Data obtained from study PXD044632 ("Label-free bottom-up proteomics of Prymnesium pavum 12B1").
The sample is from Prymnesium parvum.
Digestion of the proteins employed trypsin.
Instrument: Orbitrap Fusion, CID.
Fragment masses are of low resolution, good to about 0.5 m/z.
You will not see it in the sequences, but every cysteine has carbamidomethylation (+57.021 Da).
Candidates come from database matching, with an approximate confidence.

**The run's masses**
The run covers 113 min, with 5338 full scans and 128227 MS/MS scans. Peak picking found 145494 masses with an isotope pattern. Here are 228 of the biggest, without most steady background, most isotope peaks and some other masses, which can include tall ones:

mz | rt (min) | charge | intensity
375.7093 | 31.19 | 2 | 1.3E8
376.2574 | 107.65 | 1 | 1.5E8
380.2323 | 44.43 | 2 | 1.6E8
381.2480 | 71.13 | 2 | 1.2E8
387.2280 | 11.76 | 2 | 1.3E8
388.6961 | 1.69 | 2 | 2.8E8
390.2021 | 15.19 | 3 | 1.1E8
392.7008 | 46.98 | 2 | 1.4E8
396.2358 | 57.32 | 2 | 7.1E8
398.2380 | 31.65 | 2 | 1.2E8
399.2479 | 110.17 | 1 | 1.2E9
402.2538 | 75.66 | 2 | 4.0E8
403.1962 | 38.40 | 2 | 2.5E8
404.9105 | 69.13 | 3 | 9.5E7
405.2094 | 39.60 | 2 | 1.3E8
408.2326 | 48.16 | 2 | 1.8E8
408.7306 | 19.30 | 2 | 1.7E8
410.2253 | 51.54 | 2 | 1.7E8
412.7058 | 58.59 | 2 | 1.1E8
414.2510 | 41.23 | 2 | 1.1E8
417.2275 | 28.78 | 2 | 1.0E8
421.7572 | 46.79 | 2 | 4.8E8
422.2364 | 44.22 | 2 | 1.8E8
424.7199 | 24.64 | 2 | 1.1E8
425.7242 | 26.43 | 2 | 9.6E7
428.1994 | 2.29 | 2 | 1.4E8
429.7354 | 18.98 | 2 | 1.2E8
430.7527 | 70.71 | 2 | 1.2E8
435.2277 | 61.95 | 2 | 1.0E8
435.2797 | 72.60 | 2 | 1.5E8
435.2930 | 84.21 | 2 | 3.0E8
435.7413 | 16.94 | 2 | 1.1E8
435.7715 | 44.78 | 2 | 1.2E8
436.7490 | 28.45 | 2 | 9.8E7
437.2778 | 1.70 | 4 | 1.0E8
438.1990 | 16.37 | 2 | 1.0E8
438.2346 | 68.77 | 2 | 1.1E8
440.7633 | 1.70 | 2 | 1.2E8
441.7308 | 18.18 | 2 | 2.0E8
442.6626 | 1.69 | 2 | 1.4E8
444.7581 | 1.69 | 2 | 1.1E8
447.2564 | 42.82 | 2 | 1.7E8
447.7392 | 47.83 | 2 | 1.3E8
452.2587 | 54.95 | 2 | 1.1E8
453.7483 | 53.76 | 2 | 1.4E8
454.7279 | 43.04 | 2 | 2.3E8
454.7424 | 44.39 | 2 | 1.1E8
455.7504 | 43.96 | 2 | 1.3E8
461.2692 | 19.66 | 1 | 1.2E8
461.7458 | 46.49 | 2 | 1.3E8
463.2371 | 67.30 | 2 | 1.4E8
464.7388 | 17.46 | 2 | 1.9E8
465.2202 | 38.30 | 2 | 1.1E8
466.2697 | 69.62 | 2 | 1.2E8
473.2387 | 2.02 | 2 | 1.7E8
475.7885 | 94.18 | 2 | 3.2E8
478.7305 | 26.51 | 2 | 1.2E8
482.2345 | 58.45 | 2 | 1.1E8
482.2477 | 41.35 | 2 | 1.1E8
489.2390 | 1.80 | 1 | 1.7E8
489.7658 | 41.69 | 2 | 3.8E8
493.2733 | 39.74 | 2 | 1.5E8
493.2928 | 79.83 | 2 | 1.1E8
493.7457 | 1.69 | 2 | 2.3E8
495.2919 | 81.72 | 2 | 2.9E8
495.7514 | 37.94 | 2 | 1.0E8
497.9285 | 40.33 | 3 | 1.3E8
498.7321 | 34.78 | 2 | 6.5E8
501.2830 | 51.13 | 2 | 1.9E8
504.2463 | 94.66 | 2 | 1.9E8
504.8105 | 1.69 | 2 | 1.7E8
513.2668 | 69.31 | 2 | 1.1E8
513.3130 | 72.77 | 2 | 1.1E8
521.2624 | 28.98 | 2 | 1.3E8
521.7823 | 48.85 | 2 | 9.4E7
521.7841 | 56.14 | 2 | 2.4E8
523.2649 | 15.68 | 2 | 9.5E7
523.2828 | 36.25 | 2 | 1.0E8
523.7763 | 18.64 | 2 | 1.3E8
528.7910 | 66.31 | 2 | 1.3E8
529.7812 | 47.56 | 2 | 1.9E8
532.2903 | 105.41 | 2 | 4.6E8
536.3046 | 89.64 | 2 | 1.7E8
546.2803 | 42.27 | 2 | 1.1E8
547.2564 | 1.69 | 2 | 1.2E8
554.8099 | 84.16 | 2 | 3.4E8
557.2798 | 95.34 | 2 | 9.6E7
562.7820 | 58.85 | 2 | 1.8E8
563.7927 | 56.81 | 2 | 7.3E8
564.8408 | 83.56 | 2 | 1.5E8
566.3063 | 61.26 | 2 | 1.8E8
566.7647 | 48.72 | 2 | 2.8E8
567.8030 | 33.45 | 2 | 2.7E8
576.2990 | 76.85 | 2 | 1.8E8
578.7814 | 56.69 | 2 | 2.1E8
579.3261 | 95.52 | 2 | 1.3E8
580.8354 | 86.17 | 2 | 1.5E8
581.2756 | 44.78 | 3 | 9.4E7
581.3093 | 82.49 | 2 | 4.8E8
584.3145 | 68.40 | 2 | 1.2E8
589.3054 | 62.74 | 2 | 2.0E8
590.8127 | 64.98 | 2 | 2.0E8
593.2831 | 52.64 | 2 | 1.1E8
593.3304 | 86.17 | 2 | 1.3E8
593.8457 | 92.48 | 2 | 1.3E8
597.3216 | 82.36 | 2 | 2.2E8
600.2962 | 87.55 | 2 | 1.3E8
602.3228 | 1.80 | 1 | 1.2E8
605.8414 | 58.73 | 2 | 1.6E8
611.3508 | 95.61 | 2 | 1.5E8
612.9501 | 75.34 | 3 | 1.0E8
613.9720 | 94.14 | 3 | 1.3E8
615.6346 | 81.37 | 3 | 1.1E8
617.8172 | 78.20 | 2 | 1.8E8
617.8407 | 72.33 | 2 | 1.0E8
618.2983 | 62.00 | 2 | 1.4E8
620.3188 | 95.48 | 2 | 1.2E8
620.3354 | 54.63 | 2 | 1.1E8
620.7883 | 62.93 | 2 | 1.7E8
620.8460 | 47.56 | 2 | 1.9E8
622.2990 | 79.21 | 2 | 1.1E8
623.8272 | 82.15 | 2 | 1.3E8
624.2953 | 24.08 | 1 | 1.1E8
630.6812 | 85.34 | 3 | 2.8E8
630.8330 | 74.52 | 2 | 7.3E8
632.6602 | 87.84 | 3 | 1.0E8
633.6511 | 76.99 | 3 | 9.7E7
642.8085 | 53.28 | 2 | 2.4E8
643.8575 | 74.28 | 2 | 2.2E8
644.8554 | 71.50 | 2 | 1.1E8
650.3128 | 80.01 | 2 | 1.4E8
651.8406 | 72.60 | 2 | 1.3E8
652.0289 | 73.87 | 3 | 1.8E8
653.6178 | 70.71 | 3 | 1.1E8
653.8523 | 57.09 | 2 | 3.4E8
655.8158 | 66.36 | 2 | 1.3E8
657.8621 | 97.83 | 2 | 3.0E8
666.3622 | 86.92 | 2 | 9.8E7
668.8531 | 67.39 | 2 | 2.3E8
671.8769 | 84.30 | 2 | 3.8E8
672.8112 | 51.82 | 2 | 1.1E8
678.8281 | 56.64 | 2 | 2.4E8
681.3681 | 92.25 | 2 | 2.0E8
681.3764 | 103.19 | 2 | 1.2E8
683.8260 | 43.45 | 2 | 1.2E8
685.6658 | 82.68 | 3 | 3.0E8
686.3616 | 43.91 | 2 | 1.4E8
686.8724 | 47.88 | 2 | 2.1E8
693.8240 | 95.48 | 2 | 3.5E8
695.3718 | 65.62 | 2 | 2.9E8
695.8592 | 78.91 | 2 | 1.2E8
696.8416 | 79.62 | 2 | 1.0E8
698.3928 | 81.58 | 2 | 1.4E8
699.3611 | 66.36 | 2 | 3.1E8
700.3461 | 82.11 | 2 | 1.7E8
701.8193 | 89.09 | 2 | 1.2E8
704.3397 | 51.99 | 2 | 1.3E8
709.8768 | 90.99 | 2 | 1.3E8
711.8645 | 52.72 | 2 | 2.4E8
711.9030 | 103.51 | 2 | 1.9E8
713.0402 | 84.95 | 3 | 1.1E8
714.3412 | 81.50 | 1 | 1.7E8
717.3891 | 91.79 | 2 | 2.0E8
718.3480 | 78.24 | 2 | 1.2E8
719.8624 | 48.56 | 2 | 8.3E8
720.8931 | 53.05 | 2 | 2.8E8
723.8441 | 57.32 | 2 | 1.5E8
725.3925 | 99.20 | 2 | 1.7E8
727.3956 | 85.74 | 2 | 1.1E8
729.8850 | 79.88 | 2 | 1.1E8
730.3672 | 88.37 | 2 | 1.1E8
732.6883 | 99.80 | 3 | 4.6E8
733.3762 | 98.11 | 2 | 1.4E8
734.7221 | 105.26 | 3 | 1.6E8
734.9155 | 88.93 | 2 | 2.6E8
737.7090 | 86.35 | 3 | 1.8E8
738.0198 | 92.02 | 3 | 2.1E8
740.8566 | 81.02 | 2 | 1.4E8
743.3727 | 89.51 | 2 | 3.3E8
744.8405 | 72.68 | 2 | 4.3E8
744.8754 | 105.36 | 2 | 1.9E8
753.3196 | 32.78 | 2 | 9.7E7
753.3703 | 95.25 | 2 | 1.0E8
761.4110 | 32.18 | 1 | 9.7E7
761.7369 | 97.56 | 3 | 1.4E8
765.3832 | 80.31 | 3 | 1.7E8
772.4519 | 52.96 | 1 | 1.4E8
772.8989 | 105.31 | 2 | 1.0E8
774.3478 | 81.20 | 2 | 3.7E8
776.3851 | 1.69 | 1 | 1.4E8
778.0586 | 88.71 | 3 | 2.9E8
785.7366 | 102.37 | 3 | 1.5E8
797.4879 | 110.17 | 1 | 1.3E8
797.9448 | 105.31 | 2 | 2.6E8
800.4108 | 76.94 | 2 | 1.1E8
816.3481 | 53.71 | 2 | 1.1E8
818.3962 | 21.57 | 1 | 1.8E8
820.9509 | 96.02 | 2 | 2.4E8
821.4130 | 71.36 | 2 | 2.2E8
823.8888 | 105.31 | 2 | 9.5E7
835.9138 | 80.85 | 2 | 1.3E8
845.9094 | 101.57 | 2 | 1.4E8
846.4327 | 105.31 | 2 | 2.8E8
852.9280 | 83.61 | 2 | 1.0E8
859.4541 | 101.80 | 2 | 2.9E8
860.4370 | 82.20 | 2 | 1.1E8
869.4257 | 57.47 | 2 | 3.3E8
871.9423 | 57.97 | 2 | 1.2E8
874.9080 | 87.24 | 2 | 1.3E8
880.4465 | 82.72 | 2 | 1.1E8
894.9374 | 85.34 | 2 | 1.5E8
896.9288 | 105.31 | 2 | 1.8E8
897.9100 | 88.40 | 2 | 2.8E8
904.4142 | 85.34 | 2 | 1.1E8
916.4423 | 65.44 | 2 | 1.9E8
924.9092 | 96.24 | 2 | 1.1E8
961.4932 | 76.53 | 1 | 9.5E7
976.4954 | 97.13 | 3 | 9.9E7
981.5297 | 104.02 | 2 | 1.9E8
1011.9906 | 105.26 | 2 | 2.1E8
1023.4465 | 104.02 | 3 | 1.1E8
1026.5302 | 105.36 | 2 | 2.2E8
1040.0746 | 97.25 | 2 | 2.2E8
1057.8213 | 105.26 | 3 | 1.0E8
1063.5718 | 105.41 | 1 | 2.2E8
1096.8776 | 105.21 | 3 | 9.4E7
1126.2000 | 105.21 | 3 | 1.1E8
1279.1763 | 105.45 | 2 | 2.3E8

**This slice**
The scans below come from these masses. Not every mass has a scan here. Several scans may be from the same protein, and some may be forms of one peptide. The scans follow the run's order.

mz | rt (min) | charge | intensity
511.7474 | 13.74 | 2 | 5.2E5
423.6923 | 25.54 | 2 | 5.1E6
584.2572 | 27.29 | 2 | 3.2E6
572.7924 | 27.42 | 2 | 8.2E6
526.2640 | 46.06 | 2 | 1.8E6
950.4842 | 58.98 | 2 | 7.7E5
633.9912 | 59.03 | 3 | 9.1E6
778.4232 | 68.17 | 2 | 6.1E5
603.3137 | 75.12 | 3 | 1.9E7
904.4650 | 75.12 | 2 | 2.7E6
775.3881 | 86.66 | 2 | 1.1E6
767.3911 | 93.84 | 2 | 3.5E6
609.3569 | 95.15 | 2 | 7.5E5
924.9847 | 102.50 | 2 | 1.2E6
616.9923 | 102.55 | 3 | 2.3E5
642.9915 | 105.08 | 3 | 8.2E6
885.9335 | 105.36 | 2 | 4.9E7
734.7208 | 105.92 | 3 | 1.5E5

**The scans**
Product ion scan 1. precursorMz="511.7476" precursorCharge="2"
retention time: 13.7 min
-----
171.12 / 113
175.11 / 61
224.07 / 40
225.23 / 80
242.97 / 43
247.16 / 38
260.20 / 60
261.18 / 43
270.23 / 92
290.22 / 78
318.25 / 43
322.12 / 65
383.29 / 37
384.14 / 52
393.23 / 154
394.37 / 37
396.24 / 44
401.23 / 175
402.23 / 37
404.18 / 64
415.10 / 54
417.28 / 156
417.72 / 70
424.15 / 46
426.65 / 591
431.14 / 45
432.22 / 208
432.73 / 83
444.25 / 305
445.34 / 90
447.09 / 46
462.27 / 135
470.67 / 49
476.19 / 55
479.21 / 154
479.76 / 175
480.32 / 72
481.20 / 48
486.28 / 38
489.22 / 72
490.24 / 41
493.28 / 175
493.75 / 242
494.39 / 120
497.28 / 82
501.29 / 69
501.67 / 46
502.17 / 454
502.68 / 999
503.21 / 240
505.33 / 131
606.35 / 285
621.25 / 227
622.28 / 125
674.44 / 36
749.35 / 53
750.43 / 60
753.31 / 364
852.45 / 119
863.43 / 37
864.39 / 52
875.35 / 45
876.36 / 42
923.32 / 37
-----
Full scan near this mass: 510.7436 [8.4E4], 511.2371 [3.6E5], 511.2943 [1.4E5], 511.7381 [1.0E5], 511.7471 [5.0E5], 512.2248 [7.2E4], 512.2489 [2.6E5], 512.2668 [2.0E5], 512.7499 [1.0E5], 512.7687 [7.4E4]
Best match: VAVM(+15.99)TTNDR
Confidence in the match: secure
From: Redoxin domain-containing protein (AB1Y20_017343, A0AB34JK80)
What each peak is: parent-H2O(2+) (502.68); y7(2+) (426.65); y6 (753.31); y5 (606.35); b4 (417.28); y8(2+) (462.27); y4 (505.33); y7 (852.45); b2 (171.12); b3 (270.23); y2 (290.22); y3 (404.18); y1 (175.11)

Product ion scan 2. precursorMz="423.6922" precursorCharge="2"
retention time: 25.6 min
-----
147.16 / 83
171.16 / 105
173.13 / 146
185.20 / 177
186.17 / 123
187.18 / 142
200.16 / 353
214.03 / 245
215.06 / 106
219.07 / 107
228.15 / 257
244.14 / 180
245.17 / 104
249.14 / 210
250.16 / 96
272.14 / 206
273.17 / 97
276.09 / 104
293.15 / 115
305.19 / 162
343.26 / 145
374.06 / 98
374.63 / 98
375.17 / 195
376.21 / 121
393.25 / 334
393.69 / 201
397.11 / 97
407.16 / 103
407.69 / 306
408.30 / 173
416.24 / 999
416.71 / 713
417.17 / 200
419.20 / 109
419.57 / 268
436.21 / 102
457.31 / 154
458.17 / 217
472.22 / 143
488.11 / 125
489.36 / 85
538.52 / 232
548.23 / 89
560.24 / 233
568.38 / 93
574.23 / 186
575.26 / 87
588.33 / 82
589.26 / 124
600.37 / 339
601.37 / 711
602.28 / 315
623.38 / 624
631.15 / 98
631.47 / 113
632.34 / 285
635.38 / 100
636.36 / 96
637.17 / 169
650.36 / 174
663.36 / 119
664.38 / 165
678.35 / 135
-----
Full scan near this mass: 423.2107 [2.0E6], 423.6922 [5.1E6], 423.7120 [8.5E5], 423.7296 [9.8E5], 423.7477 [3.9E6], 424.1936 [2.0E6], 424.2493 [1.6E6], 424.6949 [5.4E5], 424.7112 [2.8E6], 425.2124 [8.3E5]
Best match: none found

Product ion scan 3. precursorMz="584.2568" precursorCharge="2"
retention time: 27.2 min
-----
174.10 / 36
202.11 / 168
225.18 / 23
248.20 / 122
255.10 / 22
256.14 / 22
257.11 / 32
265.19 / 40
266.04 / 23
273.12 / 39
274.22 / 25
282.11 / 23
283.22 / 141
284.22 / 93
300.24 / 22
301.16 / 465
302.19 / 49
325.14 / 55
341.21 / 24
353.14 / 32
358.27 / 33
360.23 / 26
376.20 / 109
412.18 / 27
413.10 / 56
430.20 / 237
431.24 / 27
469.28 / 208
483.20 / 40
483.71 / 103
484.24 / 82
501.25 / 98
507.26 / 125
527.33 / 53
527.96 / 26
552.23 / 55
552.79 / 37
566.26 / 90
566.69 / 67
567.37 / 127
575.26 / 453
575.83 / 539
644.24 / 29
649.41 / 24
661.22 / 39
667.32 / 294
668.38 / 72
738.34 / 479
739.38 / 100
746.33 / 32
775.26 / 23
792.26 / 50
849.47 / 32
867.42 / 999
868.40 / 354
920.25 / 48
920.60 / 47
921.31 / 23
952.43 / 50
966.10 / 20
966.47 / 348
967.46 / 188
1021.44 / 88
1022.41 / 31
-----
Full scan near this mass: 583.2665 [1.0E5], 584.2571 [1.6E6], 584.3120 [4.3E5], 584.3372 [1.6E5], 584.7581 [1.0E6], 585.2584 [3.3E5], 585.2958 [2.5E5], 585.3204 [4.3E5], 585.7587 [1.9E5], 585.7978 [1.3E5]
Best match: NSVEACMQTK
Confidence in the match: secure
From: Redoxin domain-containing protein (AB1Y20_017343, A0AB34JK80)
What each peak is: y7 (867.42); y6 (738.34); b3 (301.16); parent-H2O(2+) (575.26); y7 13C (868.40); y8 (966.47); y5 (667.32); b4 (430.20); y8 13C (967.46); b2 (202.11); b3-H2O (283.22); y4 (507.26); y2 (248.20); y3 (376.20); y8(2+) (483.71); y6 13C (739.38); b5 (501.25); b9 (1021.44); b5-NH3 (484.24); y5 13C (668.38); b4-NH3 (413.10); y9(2+) (527.33); b7 (792.26); b8 (920.25); b5-H2O (483.20); b6 (661.22); a3 (273.12); a2 (174.10); y3-H2O (358.27); y7-H2O (849.47); b9 13C (1022.41); b6-NH3 (644.24); b4 13C (431.24); b4-H2O (412.18); b7-NH3 (775.26)

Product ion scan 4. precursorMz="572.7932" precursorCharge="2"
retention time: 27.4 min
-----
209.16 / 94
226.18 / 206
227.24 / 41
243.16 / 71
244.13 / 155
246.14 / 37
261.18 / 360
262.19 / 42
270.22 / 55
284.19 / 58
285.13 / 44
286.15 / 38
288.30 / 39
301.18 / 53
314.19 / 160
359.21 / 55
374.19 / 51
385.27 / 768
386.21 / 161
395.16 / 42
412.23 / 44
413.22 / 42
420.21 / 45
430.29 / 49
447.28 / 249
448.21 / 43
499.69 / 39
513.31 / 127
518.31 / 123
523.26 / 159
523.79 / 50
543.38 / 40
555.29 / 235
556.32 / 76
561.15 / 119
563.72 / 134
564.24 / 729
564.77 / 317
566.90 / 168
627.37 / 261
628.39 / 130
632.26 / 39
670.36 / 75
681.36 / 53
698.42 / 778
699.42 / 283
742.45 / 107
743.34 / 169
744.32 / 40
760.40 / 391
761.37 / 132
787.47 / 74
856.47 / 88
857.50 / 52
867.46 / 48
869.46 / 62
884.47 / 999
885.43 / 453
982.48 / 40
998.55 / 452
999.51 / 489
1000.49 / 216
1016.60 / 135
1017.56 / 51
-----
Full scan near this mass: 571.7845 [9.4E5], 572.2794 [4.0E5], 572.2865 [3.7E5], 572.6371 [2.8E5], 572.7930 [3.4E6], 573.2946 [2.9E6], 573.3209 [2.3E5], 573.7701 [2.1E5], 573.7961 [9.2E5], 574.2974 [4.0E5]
Best match: RIDQNAWNK
Confidence in the match: secure
From: Malonyl-CoA:ACP transacylase (MAT) domain-containing protein (AB1Y20_014142, A0AB34IFB6)
What each peak is: b7 (884.47); b6 (698.42); b3 (385.27); parent-H2O(2+) (564.24); b7 13C (885.43); b8 (998.55); y6 (760.40); y2 (261.18); parent-NH3(2+) (564.77); b6 13C (699.42); b5 (627.37); y3 (447.28); y6-NH3 (743.34); b3 13C (386.21); b5(2+) (314.19); y2-NH3 (244.13); y6 13C (761.37); b5 13C (628.39); b4 (513.31); y4 (518.31); y6-H2O (742.45); a7 (856.47); a6 (670.36); y2-H2O (243.16); b2 (270.22); b6-NH3 (681.36); y3-NH3 (430.29); b7-NH3 (867.46); y3 13C (448.21); y6-NH3 13C (744.32); y5 (632.26)

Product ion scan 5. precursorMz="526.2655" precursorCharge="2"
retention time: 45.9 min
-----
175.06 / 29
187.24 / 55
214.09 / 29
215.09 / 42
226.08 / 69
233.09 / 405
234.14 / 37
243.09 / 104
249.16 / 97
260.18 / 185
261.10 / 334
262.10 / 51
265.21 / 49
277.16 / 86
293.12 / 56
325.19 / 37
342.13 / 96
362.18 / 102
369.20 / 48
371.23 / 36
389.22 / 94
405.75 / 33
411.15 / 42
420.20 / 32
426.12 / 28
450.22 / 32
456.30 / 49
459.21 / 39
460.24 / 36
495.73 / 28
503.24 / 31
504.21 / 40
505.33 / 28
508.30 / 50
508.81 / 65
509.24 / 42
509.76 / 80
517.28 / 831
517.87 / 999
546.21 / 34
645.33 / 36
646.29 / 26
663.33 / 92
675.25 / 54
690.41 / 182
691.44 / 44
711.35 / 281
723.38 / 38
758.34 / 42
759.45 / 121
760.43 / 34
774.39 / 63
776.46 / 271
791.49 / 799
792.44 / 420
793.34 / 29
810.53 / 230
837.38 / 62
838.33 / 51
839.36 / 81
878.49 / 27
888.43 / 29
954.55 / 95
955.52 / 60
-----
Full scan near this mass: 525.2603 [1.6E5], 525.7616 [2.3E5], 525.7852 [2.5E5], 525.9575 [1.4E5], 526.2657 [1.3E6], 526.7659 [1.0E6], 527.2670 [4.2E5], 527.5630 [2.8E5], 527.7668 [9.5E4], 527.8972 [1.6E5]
Best match: PYTSVDEIK
Confidence in the match: secure
From: Malonyl-CoA:ACP transacylase (MAT) domain-containing protein (AB1Y20_014142, A0AB34IFB6)
What each peak is: parent-H2O(2+) (517.28); y7 (791.49); a2 (233.09); b2 (261.10); y2 (260.18); y6 (690.41); b2-H2O (243.09); b3 (362.18); y8 (954.55); y3 (389.22); b6 (663.33); y8 13C (955.52); y6 13C (691.44); y4 (504.21); y3-H2O (371.23); b6-H2O (645.33)

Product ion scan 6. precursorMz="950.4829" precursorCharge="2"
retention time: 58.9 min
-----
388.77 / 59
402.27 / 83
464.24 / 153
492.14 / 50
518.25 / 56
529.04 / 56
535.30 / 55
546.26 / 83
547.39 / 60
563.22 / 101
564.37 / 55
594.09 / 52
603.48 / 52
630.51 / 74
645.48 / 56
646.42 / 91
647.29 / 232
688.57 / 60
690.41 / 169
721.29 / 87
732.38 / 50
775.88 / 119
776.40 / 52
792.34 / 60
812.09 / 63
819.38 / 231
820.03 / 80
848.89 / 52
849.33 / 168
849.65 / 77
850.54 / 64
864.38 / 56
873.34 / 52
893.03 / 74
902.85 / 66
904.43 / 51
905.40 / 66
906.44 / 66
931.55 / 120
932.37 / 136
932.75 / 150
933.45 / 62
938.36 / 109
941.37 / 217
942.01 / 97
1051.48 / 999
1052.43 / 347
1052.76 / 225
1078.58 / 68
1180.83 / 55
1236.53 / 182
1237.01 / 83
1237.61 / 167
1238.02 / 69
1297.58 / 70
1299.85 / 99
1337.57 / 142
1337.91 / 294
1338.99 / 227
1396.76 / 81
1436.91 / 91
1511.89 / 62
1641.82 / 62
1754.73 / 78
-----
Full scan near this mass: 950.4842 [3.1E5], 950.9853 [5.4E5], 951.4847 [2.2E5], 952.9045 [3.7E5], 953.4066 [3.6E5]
Best match: VYSNVTGKPYTSVDEIK
Confidence in the match: secure
From: Malonyl-CoA:ACP transacylase (MAT) domain-containing protein (AB1Y20_014142, A0AB34IFB6)
What each peak is: y9 (1051.48); y9 13C (1052.43); y12 (1337.91); b6-NH3 (647.29); y15(2+) (819.38); y12 13C (1338.99); parent-H2O(2+) (941.37); y11 (1236.53); y6 (690.41); b8 (849.33); b4 (464.24); y14(2+) (775.88); b5 (563.22); y13 (1436.91); b6-H2O (646.42); b7 (721.29); b5-NH3 (546.26); b13 (1396.76); b12 (1297.58); b14 (1511.89); a5 (535.30); y5 (603.48)

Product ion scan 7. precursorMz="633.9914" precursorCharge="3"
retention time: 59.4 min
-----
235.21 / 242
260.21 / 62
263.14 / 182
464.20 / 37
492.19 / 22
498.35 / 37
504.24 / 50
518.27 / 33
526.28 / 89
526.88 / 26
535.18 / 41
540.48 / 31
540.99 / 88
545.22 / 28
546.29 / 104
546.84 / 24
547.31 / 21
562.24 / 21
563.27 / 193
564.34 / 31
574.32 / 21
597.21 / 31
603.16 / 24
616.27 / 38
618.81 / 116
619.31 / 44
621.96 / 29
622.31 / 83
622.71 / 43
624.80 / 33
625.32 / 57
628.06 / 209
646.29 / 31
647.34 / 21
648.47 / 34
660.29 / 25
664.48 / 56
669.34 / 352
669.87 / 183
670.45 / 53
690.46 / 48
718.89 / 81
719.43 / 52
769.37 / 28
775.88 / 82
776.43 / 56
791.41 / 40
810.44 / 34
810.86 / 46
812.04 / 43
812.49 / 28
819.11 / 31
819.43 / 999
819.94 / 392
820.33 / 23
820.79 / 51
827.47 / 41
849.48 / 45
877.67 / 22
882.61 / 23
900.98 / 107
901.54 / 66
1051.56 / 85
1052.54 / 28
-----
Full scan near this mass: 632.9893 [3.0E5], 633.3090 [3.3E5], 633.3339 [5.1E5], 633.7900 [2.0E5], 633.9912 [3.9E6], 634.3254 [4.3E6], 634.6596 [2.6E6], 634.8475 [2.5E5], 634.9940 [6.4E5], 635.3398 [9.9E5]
The same neutral mass as scan 6, at another charge and at about the same time. Shared peaks include that scan's b4, b5, b8, y9, y14(2+) and y15(2+).
Best match: VYSNVTGKPYTSVDEIK
Confidence in the match: secure
From: Malonyl-CoA:ACP transacylase (MAT) domain-containing protein (AB1Y20_014142, A0AB34IFB6)
What each peak is: y15(2+) (819.43); y12(2+) (669.34); a2 (235.21); parent-H2O(3+) (628.06); b5 (563.27); b2 (263.14); y11(2+) (618.81); y16(2+) (900.98); b5-NH3 or b10-H2O(2+) (546.29); y9(2+) (526.28); y9 (1051.56); y14(2+) (775.88); y13(2+) (718.89); y2 (260.21); b6 (664.48); y4 (504.24); b8 (849.48); y7 (791.41); b4 (464.20); b6-H2O (646.29); b5 13C (564.34); y9 13C (1052.54)

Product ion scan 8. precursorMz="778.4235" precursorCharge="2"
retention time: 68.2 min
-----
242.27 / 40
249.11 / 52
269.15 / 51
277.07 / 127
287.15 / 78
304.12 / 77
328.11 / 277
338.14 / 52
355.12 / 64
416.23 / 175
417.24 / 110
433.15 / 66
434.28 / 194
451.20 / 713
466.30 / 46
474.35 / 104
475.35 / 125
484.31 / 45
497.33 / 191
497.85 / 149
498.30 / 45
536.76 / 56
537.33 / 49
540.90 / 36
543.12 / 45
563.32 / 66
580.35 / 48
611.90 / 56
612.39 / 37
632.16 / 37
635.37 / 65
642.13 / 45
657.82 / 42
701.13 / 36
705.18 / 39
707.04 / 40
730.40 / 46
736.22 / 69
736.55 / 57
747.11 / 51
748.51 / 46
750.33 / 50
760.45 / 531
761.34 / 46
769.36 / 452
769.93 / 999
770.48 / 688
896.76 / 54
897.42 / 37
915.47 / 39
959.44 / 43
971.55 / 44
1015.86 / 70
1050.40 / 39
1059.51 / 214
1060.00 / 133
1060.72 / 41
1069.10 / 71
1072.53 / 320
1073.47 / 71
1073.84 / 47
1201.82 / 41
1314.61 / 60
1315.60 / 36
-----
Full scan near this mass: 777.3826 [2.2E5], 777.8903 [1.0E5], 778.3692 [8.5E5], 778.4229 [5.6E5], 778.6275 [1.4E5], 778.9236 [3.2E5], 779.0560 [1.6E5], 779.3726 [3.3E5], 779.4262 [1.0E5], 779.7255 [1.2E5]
Best match: QLLEPVKWEQGTK
Confidence in the match: secure
From: Malonyl-CoA:ACP transacylase (MAT) domain-containing protein (AB1Y20_014142, A0AB34IFB6)
What each peak is: parent-H2O(2+) (769.36); y9 (1072.53); y4-NH3 (416.23); b8(2+) (497.85); y3-H2O (287.15); y9 13C (1073.47); b5-H2O (563.32); y4 (433.15); b3 (355.12); y11 (1314.61); y9(2+) (536.76); b3-NH3 (338.14); y6-H2O (730.40); b4-H2O (466.30); y6 (748.51); b4 (484.31); y11(2+) (657.82); y10 (1201.82); b2 (242.27); y11 13C (1315.60)

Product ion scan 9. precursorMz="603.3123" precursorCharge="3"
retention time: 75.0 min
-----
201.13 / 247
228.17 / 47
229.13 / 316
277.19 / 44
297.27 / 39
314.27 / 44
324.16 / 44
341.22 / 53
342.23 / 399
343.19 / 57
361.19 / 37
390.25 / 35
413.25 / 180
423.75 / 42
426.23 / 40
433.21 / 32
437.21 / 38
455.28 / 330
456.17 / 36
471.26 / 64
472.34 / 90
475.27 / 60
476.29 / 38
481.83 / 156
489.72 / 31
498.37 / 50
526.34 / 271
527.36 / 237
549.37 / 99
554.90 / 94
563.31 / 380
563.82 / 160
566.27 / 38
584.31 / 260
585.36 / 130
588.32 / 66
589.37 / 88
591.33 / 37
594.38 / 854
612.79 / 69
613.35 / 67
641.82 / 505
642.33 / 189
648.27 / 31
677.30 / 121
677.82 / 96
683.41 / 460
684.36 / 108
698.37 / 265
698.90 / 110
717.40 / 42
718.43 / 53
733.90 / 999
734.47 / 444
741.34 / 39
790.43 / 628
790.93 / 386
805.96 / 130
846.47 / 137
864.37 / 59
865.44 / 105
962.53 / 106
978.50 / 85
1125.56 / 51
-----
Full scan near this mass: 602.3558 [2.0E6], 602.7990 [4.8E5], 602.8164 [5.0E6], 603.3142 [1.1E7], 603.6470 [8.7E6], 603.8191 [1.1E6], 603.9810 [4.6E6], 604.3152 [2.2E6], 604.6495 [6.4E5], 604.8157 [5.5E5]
Best match: DLIALGHNQYVEPGPGK
Confidence in the match: secure
From: Malonyl-CoA:ACP transacylase (MAT) domain-containing protein (AB1Y20_014142, A0AB34IFB6)
What each peak is: y14(2+) (733.90); y15(2+) (790.43); y12(2+) (641.82); y7 (683.41); b3 (342.23); b10(2+) (563.31); y5 (455.28); b2 (229.13); b5 (526.34); y13(2+) (698.37); y6 (584.31); a2 (201.13); b4 (413.25); b9(2+) (481.83); y8 (846.47); y6 13C (585.36); b12(2+) (677.30); y7 13C (684.36); b9 (962.53); y4-NH3 (341.22); b10 (1125.56); a5 (498.37); y5(2+) (228.17); b3-H2O (324.16); a3 (314.27); y8(2+) (423.75); y5-H2O (437.21); y6-H2O (566.27); y5 13C (456.17)

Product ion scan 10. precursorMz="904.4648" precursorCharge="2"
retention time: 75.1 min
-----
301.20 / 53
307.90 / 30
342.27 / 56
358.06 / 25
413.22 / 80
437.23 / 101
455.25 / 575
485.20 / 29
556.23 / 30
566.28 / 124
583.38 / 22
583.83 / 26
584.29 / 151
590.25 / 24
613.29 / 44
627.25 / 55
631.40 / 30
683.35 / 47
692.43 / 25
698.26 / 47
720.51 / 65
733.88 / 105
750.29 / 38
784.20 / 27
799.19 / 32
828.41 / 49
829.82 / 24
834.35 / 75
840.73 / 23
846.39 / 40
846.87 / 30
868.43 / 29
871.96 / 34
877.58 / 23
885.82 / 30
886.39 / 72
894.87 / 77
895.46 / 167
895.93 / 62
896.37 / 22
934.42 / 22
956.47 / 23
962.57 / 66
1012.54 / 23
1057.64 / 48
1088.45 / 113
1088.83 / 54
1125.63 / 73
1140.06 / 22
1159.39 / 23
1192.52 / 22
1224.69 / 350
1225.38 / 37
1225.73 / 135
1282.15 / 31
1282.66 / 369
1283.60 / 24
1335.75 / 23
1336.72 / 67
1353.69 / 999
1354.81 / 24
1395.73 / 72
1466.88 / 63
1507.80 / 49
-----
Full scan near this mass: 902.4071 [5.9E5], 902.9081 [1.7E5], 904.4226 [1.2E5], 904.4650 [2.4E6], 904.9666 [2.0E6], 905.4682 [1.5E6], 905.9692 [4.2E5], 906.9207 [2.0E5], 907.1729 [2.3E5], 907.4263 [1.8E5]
The same neutral mass as scan 9, at another charge and at about the same time. Shared peaks include that scan's b4, b9, b10, y5, y6, y7, y8 and y14(2+).
Best match: DLIALGHNQYVEPGPGK
Confidence in the match: secure
From: Malonyl-CoA:ACP transacylase (MAT) domain-containing protein (AB1Y20_014142, A0AB34IFB6)
What each peak is: b12 (1353.69); y5 (455.25); y12 (1282.66); b11 (1224.69); parent-H2O(2+) (895.46); y6 (584.29); y6-H2O or b6-NH3 (566.28); y10 (1088.45); y14(2+) (733.88); y5-H2O (437.23); b4 (413.22); b8 (834.35); b10 (1125.63); y13 (1395.73); b12-NH3 (1336.72); b9 (962.57); b7 (720.51); y14 (1466.88); b3 (342.27); y3 (301.20); y8-H2O (828.41); b14 (1507.80); y7 (683.35); y8 (846.39); a7 (692.43); y4 (358.06); y12 13C (1283.60); b12 13C (1354.81); y9-H2O (956.47); b12-H2O (1335.75); b6 (583.38)

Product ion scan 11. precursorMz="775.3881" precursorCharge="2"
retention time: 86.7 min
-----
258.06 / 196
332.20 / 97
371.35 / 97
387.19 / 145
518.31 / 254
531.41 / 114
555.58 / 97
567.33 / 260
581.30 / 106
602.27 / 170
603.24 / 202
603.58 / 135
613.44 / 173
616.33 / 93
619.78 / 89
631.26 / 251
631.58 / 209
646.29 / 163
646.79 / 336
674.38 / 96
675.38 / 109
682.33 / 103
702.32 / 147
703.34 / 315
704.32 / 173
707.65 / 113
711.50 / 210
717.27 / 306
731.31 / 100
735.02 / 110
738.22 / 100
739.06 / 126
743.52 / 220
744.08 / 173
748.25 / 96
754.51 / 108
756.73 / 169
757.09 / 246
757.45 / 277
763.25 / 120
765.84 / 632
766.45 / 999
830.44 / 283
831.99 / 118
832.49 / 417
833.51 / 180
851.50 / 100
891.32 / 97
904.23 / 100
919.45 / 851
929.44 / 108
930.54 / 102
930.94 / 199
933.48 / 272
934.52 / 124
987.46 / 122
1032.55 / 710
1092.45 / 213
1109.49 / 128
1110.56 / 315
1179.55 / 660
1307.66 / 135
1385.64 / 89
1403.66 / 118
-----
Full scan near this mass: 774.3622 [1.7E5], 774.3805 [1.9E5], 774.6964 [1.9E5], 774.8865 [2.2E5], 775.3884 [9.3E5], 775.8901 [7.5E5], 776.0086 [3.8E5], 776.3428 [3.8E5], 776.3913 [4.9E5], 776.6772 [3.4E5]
Best match: SGLIM(+15.99)LSDADGDIVK
Confidence in the match: secure
From: Redoxin domain-containing protein (AB1Y20_017343, A0AB34JK80)
What each peak is: parent-H2O(2+) (766.45); y9 (919.45); y10 (1032.55); y11 (1179.55); y8 (832.49); y12(2+) (646.79); y13(2+) (703.34); y7 (717.27); b5 (518.31); b6 (631.26); a6 (603.24); b3 (258.06); b6-H2O (613.44); y6 (646.29); b14 (1403.66); y5 (531.41); b4 (371.35); b14-H2O (1385.64)

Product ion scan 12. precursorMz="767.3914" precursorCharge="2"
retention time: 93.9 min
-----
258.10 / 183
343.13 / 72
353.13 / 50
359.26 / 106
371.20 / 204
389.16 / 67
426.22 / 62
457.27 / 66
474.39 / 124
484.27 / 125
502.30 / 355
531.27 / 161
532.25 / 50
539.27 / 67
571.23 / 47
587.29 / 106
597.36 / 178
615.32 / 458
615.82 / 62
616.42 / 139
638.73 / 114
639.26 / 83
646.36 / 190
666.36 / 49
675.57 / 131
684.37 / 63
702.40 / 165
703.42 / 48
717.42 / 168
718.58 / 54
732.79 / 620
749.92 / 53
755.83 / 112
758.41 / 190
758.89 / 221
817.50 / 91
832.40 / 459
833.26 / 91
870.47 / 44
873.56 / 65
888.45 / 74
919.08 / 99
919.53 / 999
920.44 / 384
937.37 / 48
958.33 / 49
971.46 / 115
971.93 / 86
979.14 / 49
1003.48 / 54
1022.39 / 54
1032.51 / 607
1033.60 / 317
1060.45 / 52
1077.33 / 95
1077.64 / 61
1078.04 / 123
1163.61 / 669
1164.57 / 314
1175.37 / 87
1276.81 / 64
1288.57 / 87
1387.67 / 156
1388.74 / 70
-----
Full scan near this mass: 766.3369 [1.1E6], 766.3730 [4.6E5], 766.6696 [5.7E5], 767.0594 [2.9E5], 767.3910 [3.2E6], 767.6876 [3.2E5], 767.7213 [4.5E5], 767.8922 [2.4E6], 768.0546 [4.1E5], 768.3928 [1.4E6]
Against scan 11, the neutral mass is about 15.99 Da lighter. The peaks in common include scan 11's b3, b4, y5, y6, y7, y8, y9 and y10. Moved by the same mass, divided by the ion's charge: scan 11's b5 to 502.30, b6 to 615.32, b14 to 1387.67, y11 to 1163.61, y12(2+) to 638.73.
Best match: SGLIMLSDADGDIVK
Confidence in the match: secure
From: Redoxin domain-containing protein (AB1Y20_017343, A0AB34JK80)
What each peak is: y9 (919.53); y11 (1163.61); y10 (1032.51); y8 (832.40); b6 (615.32); y9 13C (920.44); b5 (502.30); y10 13C (1033.60); y11 13C (1164.57); b4 (371.20); y6 (646.36); parent-H2O(2+) (758.41); b3 (258.10); b6-H2O (597.36); y7 (717.42); b7 (702.40); y5 (531.27); b14 (1387.67); b5-H2O (484.27); y4 (474.39); y12(2+) (638.73); y3 (359.26); a6 (587.29); y8 13C (833.26); b8 (817.50); b13 (1288.57); b9 (888.45); b14 13C (1388.74); y4-NH3 (457.27); b7-H2O (684.37); y7 13C (718.58); b10 (1003.48); b11 (1060.45); y5 13C (532.25); b4-H2O (353.13); b7 13C (703.42); b9-H2O (870.47)

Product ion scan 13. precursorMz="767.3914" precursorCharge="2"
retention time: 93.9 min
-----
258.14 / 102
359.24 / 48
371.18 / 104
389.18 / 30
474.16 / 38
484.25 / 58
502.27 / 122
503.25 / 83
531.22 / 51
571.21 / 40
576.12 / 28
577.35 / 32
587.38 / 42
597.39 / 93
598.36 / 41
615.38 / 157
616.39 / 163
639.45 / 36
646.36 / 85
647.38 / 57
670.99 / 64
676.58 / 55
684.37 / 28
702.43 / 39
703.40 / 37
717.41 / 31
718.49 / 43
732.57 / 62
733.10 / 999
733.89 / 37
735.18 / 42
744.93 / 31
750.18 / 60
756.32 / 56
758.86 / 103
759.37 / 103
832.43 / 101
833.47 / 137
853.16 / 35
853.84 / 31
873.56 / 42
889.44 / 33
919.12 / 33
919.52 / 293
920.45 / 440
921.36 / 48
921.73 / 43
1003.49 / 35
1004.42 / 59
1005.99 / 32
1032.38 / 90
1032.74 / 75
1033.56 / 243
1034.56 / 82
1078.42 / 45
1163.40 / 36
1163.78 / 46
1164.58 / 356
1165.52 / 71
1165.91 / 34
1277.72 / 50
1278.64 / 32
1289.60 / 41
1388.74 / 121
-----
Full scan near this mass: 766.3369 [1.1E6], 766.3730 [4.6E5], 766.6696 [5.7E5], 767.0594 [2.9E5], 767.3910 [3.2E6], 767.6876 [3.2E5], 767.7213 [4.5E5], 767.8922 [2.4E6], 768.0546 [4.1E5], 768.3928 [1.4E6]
Same precursor as scan 12 and at about the same time. Recurring here: that scan's b7, b10, y3, y5, y6, y7, y8 and y9.
Best match: SGLIMLSDADGDIVK
Confidence in the match: secure
From: Redoxin domain-containing protein (AB1Y20_017343, A0AB34JK80)
What each peak is: y9 (919.52); b6 (615.38); b5 (502.27); b4 (371.18); parent-NH3(2+) (759.37); b3 (258.14); y8 (832.43); b6-H2O (597.39); y10 or a11 (1032.38); y6 (646.36); b5-H2O (484.25); y5 (531.22); y3 (359.24); a6 (587.38); b7 (702.43); b10 (1003.49); y7 (717.41); b7-H2O (684.37)

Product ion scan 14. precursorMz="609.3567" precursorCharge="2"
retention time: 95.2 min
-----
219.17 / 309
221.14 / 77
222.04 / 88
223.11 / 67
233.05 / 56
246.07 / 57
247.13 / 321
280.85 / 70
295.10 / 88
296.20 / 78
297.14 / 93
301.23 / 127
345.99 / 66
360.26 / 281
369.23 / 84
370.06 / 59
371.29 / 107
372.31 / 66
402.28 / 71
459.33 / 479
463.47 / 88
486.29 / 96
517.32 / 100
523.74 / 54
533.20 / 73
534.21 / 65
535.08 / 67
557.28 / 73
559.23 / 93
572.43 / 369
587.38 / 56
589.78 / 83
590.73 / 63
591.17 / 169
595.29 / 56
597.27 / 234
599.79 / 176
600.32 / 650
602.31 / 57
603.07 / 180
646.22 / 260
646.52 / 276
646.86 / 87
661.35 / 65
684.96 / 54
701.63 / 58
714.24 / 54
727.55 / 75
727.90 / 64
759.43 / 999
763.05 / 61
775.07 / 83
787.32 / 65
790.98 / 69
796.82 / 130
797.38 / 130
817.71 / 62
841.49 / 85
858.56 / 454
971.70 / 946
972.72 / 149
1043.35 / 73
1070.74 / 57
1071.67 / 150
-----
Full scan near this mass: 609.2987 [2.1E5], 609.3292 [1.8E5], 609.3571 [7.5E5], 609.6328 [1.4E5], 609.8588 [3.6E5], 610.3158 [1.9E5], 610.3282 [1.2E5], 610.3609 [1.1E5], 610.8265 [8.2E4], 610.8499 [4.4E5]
Best match: FVLVLEDGVVK
Confidence in the match: secure
From: Redoxin domain-containing protein (AB1Y20_017343, A0AB34JK80)
What each peak is: y7 (759.43); y9 (971.70); parent-H2O(2+) (600.32); b4 (459.33); y8 (858.56); b5 (572.43); b2 (247.13); a2 (219.17); b3 (360.26); y6 (646.52); b10 (1071.67); y9 13C (972.72); y7-H2O(2+) (371.29); y5 (517.32); y9(2+) (486.29); y8-NH3 (841.49); y4 (402.28); y2 (246.07); y10 (1070.74)

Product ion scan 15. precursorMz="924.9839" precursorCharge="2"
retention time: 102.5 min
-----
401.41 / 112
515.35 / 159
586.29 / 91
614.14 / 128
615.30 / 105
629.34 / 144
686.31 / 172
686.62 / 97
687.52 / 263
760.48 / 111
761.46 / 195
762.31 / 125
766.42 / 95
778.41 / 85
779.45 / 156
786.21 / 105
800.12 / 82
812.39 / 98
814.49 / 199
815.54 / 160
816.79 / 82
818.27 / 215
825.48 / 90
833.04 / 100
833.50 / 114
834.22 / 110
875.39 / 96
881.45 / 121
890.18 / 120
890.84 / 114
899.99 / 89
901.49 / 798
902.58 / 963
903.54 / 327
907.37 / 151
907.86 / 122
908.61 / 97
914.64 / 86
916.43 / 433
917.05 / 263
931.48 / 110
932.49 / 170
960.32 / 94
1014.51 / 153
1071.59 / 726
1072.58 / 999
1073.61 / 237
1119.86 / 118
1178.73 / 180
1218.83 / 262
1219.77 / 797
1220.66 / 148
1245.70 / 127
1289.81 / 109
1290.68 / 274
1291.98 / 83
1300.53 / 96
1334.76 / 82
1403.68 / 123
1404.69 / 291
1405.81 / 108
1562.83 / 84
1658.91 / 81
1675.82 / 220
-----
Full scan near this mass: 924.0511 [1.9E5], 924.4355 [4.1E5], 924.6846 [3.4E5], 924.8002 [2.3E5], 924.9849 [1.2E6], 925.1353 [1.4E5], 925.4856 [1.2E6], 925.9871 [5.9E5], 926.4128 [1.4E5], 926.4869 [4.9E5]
Best match: LAGGFNAFGLSQGNNLIR
Confidence in the match: secure
From: Palmitoyl-protein thioesterase 1 (AB1Y20_023224, A0AB34JGC8)
What each peak is: y8 (901.49); y10 (1071.59); y7 (814.49); b8-NH3 (761.46); y6 (686.31); y4 (515.35); y9 (1014.51); y5 (629.34); b8-NH3 13C (762.31); y13 (1403.68); y3 (401.41); b8-H2O (760.48); b10-NH3 (931.48); y12 (1289.81); y16(2+) (833.04); b8 (778.41); b14 (1334.76)

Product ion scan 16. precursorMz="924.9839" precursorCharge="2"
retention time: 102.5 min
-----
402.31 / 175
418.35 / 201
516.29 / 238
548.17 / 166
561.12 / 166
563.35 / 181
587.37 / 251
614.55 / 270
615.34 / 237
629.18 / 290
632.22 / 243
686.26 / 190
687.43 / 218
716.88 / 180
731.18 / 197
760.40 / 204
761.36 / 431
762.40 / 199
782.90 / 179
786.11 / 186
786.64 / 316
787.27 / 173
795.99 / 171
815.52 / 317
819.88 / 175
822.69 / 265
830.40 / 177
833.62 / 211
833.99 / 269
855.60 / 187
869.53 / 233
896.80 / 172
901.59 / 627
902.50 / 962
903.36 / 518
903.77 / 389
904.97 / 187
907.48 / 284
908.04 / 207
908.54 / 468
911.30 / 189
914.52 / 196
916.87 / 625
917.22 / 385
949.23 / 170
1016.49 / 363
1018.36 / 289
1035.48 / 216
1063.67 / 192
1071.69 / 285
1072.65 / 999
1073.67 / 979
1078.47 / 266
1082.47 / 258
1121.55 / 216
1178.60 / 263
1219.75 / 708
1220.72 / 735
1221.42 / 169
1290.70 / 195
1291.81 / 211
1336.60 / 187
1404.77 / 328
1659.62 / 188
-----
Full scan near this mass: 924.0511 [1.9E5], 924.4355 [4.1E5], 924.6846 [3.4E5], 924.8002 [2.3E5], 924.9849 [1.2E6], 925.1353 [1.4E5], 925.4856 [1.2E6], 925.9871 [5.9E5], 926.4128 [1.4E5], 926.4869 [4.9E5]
Same precursor as scan 15 and at about the same time. The peaks in common include scan 15's y6, y8 and y10.
Best match: LAGGFNAFGLSQGNNLIR
Confidence in the match: probable
From: Palmitoyl-protein thioesterase 1 (AB1Y20_023224, A0AB34JGC8)
What each peak is: b13 (1220.72); y8 (901.59); parent-NH3(2+) (916.87); b8-NH3 (761.36); y10 (1071.69); b7-NH3 (614.55); b11 (1035.48); b8-H2O (760.40); a5 (418.35); b8-NH3 13C (762.40); y6 (686.26)

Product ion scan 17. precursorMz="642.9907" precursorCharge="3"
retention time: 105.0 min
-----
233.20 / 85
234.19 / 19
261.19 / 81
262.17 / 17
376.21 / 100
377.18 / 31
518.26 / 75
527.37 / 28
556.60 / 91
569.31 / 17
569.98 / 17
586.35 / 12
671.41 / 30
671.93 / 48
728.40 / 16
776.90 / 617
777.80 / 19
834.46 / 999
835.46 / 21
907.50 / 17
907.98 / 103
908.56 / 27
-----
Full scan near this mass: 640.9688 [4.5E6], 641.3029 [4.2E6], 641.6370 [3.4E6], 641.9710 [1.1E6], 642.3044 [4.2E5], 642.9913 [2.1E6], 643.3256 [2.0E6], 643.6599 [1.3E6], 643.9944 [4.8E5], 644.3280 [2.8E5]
Best match: IFDPLGFGADEASLYRR
Confidence in the match: probable
From: Chlorophyll a-b binding protein, chloroplastic (AB1Y20_000613, A0AB34K8J2)
What each peak is: y14(2+) (776.90); b3 (376.21); y15(3+) (556.60); a2 (233.20); b2 (261.19); y14(3+) (518.26); b3 13C (377.18); y12(2+) (671.41); b5 (586.35)

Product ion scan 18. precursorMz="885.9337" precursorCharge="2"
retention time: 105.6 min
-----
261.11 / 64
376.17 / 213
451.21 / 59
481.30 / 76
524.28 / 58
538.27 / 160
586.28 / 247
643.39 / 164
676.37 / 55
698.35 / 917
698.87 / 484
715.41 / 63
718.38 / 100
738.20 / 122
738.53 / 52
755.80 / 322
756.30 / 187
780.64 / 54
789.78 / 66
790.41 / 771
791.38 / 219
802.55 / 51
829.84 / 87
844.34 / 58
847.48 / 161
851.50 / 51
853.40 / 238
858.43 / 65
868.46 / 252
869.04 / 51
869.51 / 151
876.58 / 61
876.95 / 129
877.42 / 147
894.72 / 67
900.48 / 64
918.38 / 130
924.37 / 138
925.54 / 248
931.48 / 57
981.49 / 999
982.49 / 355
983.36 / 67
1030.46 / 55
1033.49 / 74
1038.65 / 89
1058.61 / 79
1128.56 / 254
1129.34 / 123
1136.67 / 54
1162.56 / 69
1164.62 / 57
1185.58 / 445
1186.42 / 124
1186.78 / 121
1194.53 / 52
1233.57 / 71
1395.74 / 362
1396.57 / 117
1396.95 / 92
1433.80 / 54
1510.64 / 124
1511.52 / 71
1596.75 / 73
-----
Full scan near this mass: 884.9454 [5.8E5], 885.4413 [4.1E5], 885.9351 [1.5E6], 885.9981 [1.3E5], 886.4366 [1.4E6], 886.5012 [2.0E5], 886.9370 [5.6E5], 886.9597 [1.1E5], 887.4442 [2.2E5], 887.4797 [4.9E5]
Relative to scan 17, the neutral mass is about 156.10 Da lighter. Recurring here: scan 17's b2, b3 and b5. Moved by the same mass, divided by the ion's charge: that scan's y14(2+) to 698.35 (y13(2+) here).
Best match: IFDPLGFGADEASLYR
Confidence in the match: secure
From: Chlorophyll a-b binding protein, chloroplastic (AB1Y20_000613, A0AB34K8J2)
What each peak is: y9 (981.49); y13(2+) (698.35); b7 (790.41); y11 (1185.58); y13 (1395.74); y9 13C (982.49); y14(2+) (755.80); y10 (1128.56); b5 (586.28); y7 (853.40); b7 13C (791.38); b3 (376.17); b6 (643.39); b8 (847.48); y4 (538.27); y8 (924.37); b9 (918.38); parent-H2O(2+) (876.95); y11 13C (1186.42); y14 (1510.64); y6 (738.20); y13 13C (1396.57); y15(2+) (829.84); b10 (1033.49); b15 (1596.75); b12 (1233.57); y14 13C (1511.52); b11 (1162.56); b9-H2O (900.48); b2 (261.11); y3 (451.21); b14 (1433.80)

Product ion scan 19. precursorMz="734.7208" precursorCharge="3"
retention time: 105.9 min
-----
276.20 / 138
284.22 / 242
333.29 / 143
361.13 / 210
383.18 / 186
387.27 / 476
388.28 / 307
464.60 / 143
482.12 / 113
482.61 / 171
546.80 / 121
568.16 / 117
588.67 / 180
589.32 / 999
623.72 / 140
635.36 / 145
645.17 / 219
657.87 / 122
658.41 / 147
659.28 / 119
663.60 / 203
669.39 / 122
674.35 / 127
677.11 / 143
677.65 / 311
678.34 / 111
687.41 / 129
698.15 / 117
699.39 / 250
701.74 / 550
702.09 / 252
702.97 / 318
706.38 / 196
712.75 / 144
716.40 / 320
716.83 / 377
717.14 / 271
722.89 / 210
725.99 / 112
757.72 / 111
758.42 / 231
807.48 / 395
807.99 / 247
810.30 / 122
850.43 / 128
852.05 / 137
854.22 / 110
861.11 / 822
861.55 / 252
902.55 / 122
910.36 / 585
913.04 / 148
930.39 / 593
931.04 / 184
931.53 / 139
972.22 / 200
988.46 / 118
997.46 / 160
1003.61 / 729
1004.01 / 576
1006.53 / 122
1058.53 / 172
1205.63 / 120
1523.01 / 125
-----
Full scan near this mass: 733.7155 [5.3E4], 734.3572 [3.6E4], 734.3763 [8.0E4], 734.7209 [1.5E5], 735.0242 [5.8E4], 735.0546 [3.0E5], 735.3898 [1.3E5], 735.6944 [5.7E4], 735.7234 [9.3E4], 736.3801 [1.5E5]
Best match: VPGEVPTFLGFKPEDPAVFR
Confidence in the match: probable
From: Chlorophyll a-b binding protein, chloroplastic (AB1Y20_000613, A0AB34K8J2)
What each peak is: y5 (589.32); y15(2+) (861.11); y18(2+) (1003.61); y8 (930.39); y16(2+) (910.36); y19(3+) (701.74); b15(2+) (807.48); b4 (383.18); y9 (1058.53); b10 (997.46); y6-NH3 (687.41); y10 (1205.63); b5 (482.12)

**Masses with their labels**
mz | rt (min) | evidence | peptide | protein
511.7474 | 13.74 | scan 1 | VAVM(+15.99)TTNDR | Redoxin domain-containing protein (A0AB34JK80)
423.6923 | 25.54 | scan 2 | unassigned | -
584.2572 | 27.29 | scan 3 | NSVEACMQTK | Redoxin domain-containing protein (A0AB34JK80)
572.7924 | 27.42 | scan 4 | RIDQNAWNK | Malonyl-CoA:ACP transacylase (MAT) domain-containing protein (A0AB34IFB6)
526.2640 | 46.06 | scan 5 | PYTSVDEIK | Malonyl-CoA:ACP transacylase (MAT) domain-containing protein (A0AB34IFB6)
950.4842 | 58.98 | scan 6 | VYSNVTGKPYTSVDEIK | Malonyl-CoA:ACP transacylase (MAT) domain-containing protein (A0AB34IFB6)
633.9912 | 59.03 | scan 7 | VYSNVTGKPYTSVDEIK | Malonyl-CoA:ACP transacylase (MAT) domain-containing protein (A0AB34IFB6)
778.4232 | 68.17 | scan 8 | QLLEPVKWEQGTK | Malonyl-CoA:ACP transacylase (MAT) domain-containing protein (A0AB34IFB6)
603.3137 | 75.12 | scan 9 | DLIALGHNQYVEPGPGK | Malonyl-CoA:ACP transacylase (MAT) domain-containing protein (A0AB34IFB6)
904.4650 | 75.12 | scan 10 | DLIALGHNQYVEPGPGK | Malonyl-CoA:ACP transacylase (MAT) domain-containing protein (A0AB34IFB6)
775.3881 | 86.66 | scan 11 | SGLIM(+15.99)LSDADGDIVK | Redoxin domain-containing protein (A0AB34JK80)
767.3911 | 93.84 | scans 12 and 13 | SGLIMLSDADGDIVK | Redoxin domain-containing protein (A0AB34JK80)
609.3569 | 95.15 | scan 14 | FVLVLEDGVVK | Redoxin domain-containing protein (A0AB34JK80)
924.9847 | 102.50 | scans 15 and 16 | LAGGFNAFGLSQGNNLIR | Palmitoyl-protein thioesterase 1 (A0AB34JGC8)
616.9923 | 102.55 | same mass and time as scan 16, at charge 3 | LAGGFNAFGLSQGNNLIR | Palmitoyl-protein thioesterase 1 (A0AB34JGC8)
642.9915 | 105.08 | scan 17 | IFDPLGFGADEASLYRR | Chlorophyll a-b binding protein, chloroplastic (A0AB34K8J2)
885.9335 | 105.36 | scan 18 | IFDPLGFGADEASLYR | Chlorophyll a-b binding protein, chloroplastic (A0AB34K8J2)
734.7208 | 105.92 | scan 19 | VPGEVPTFLGFKPEDPAVFR | Chlorophyll a-b binding protein, chloroplastic (A0AB34K8J2)

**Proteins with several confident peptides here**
- Scans 1, 3, 11, 12, 13 and 14: 4 peptides of Redoxin domain-containing protein (AB1Y20_017343, A0AB34JK80). These scans cover residues 164-172, 180-204 and 223-233 of its 311 residues.
- Scans 4, 5, 6, 7, 8, 9 and 10: 5 peptides of Malonyl-CoA:ACP transacylase (MAT) domain-containing protein (AB1Y20_014142, A0AB34IFB6). These scans cover residues 395-411, 417-446 and 454-462 of its 468 residues.
- Scans 17, 18 and 19: 3 peptides of Chlorophyll a-b binding protein, chloroplastic (AB1Y20_000613, A0AB34K8J2). These scans cover residues 91-107 and 188-207 of its 253 residues.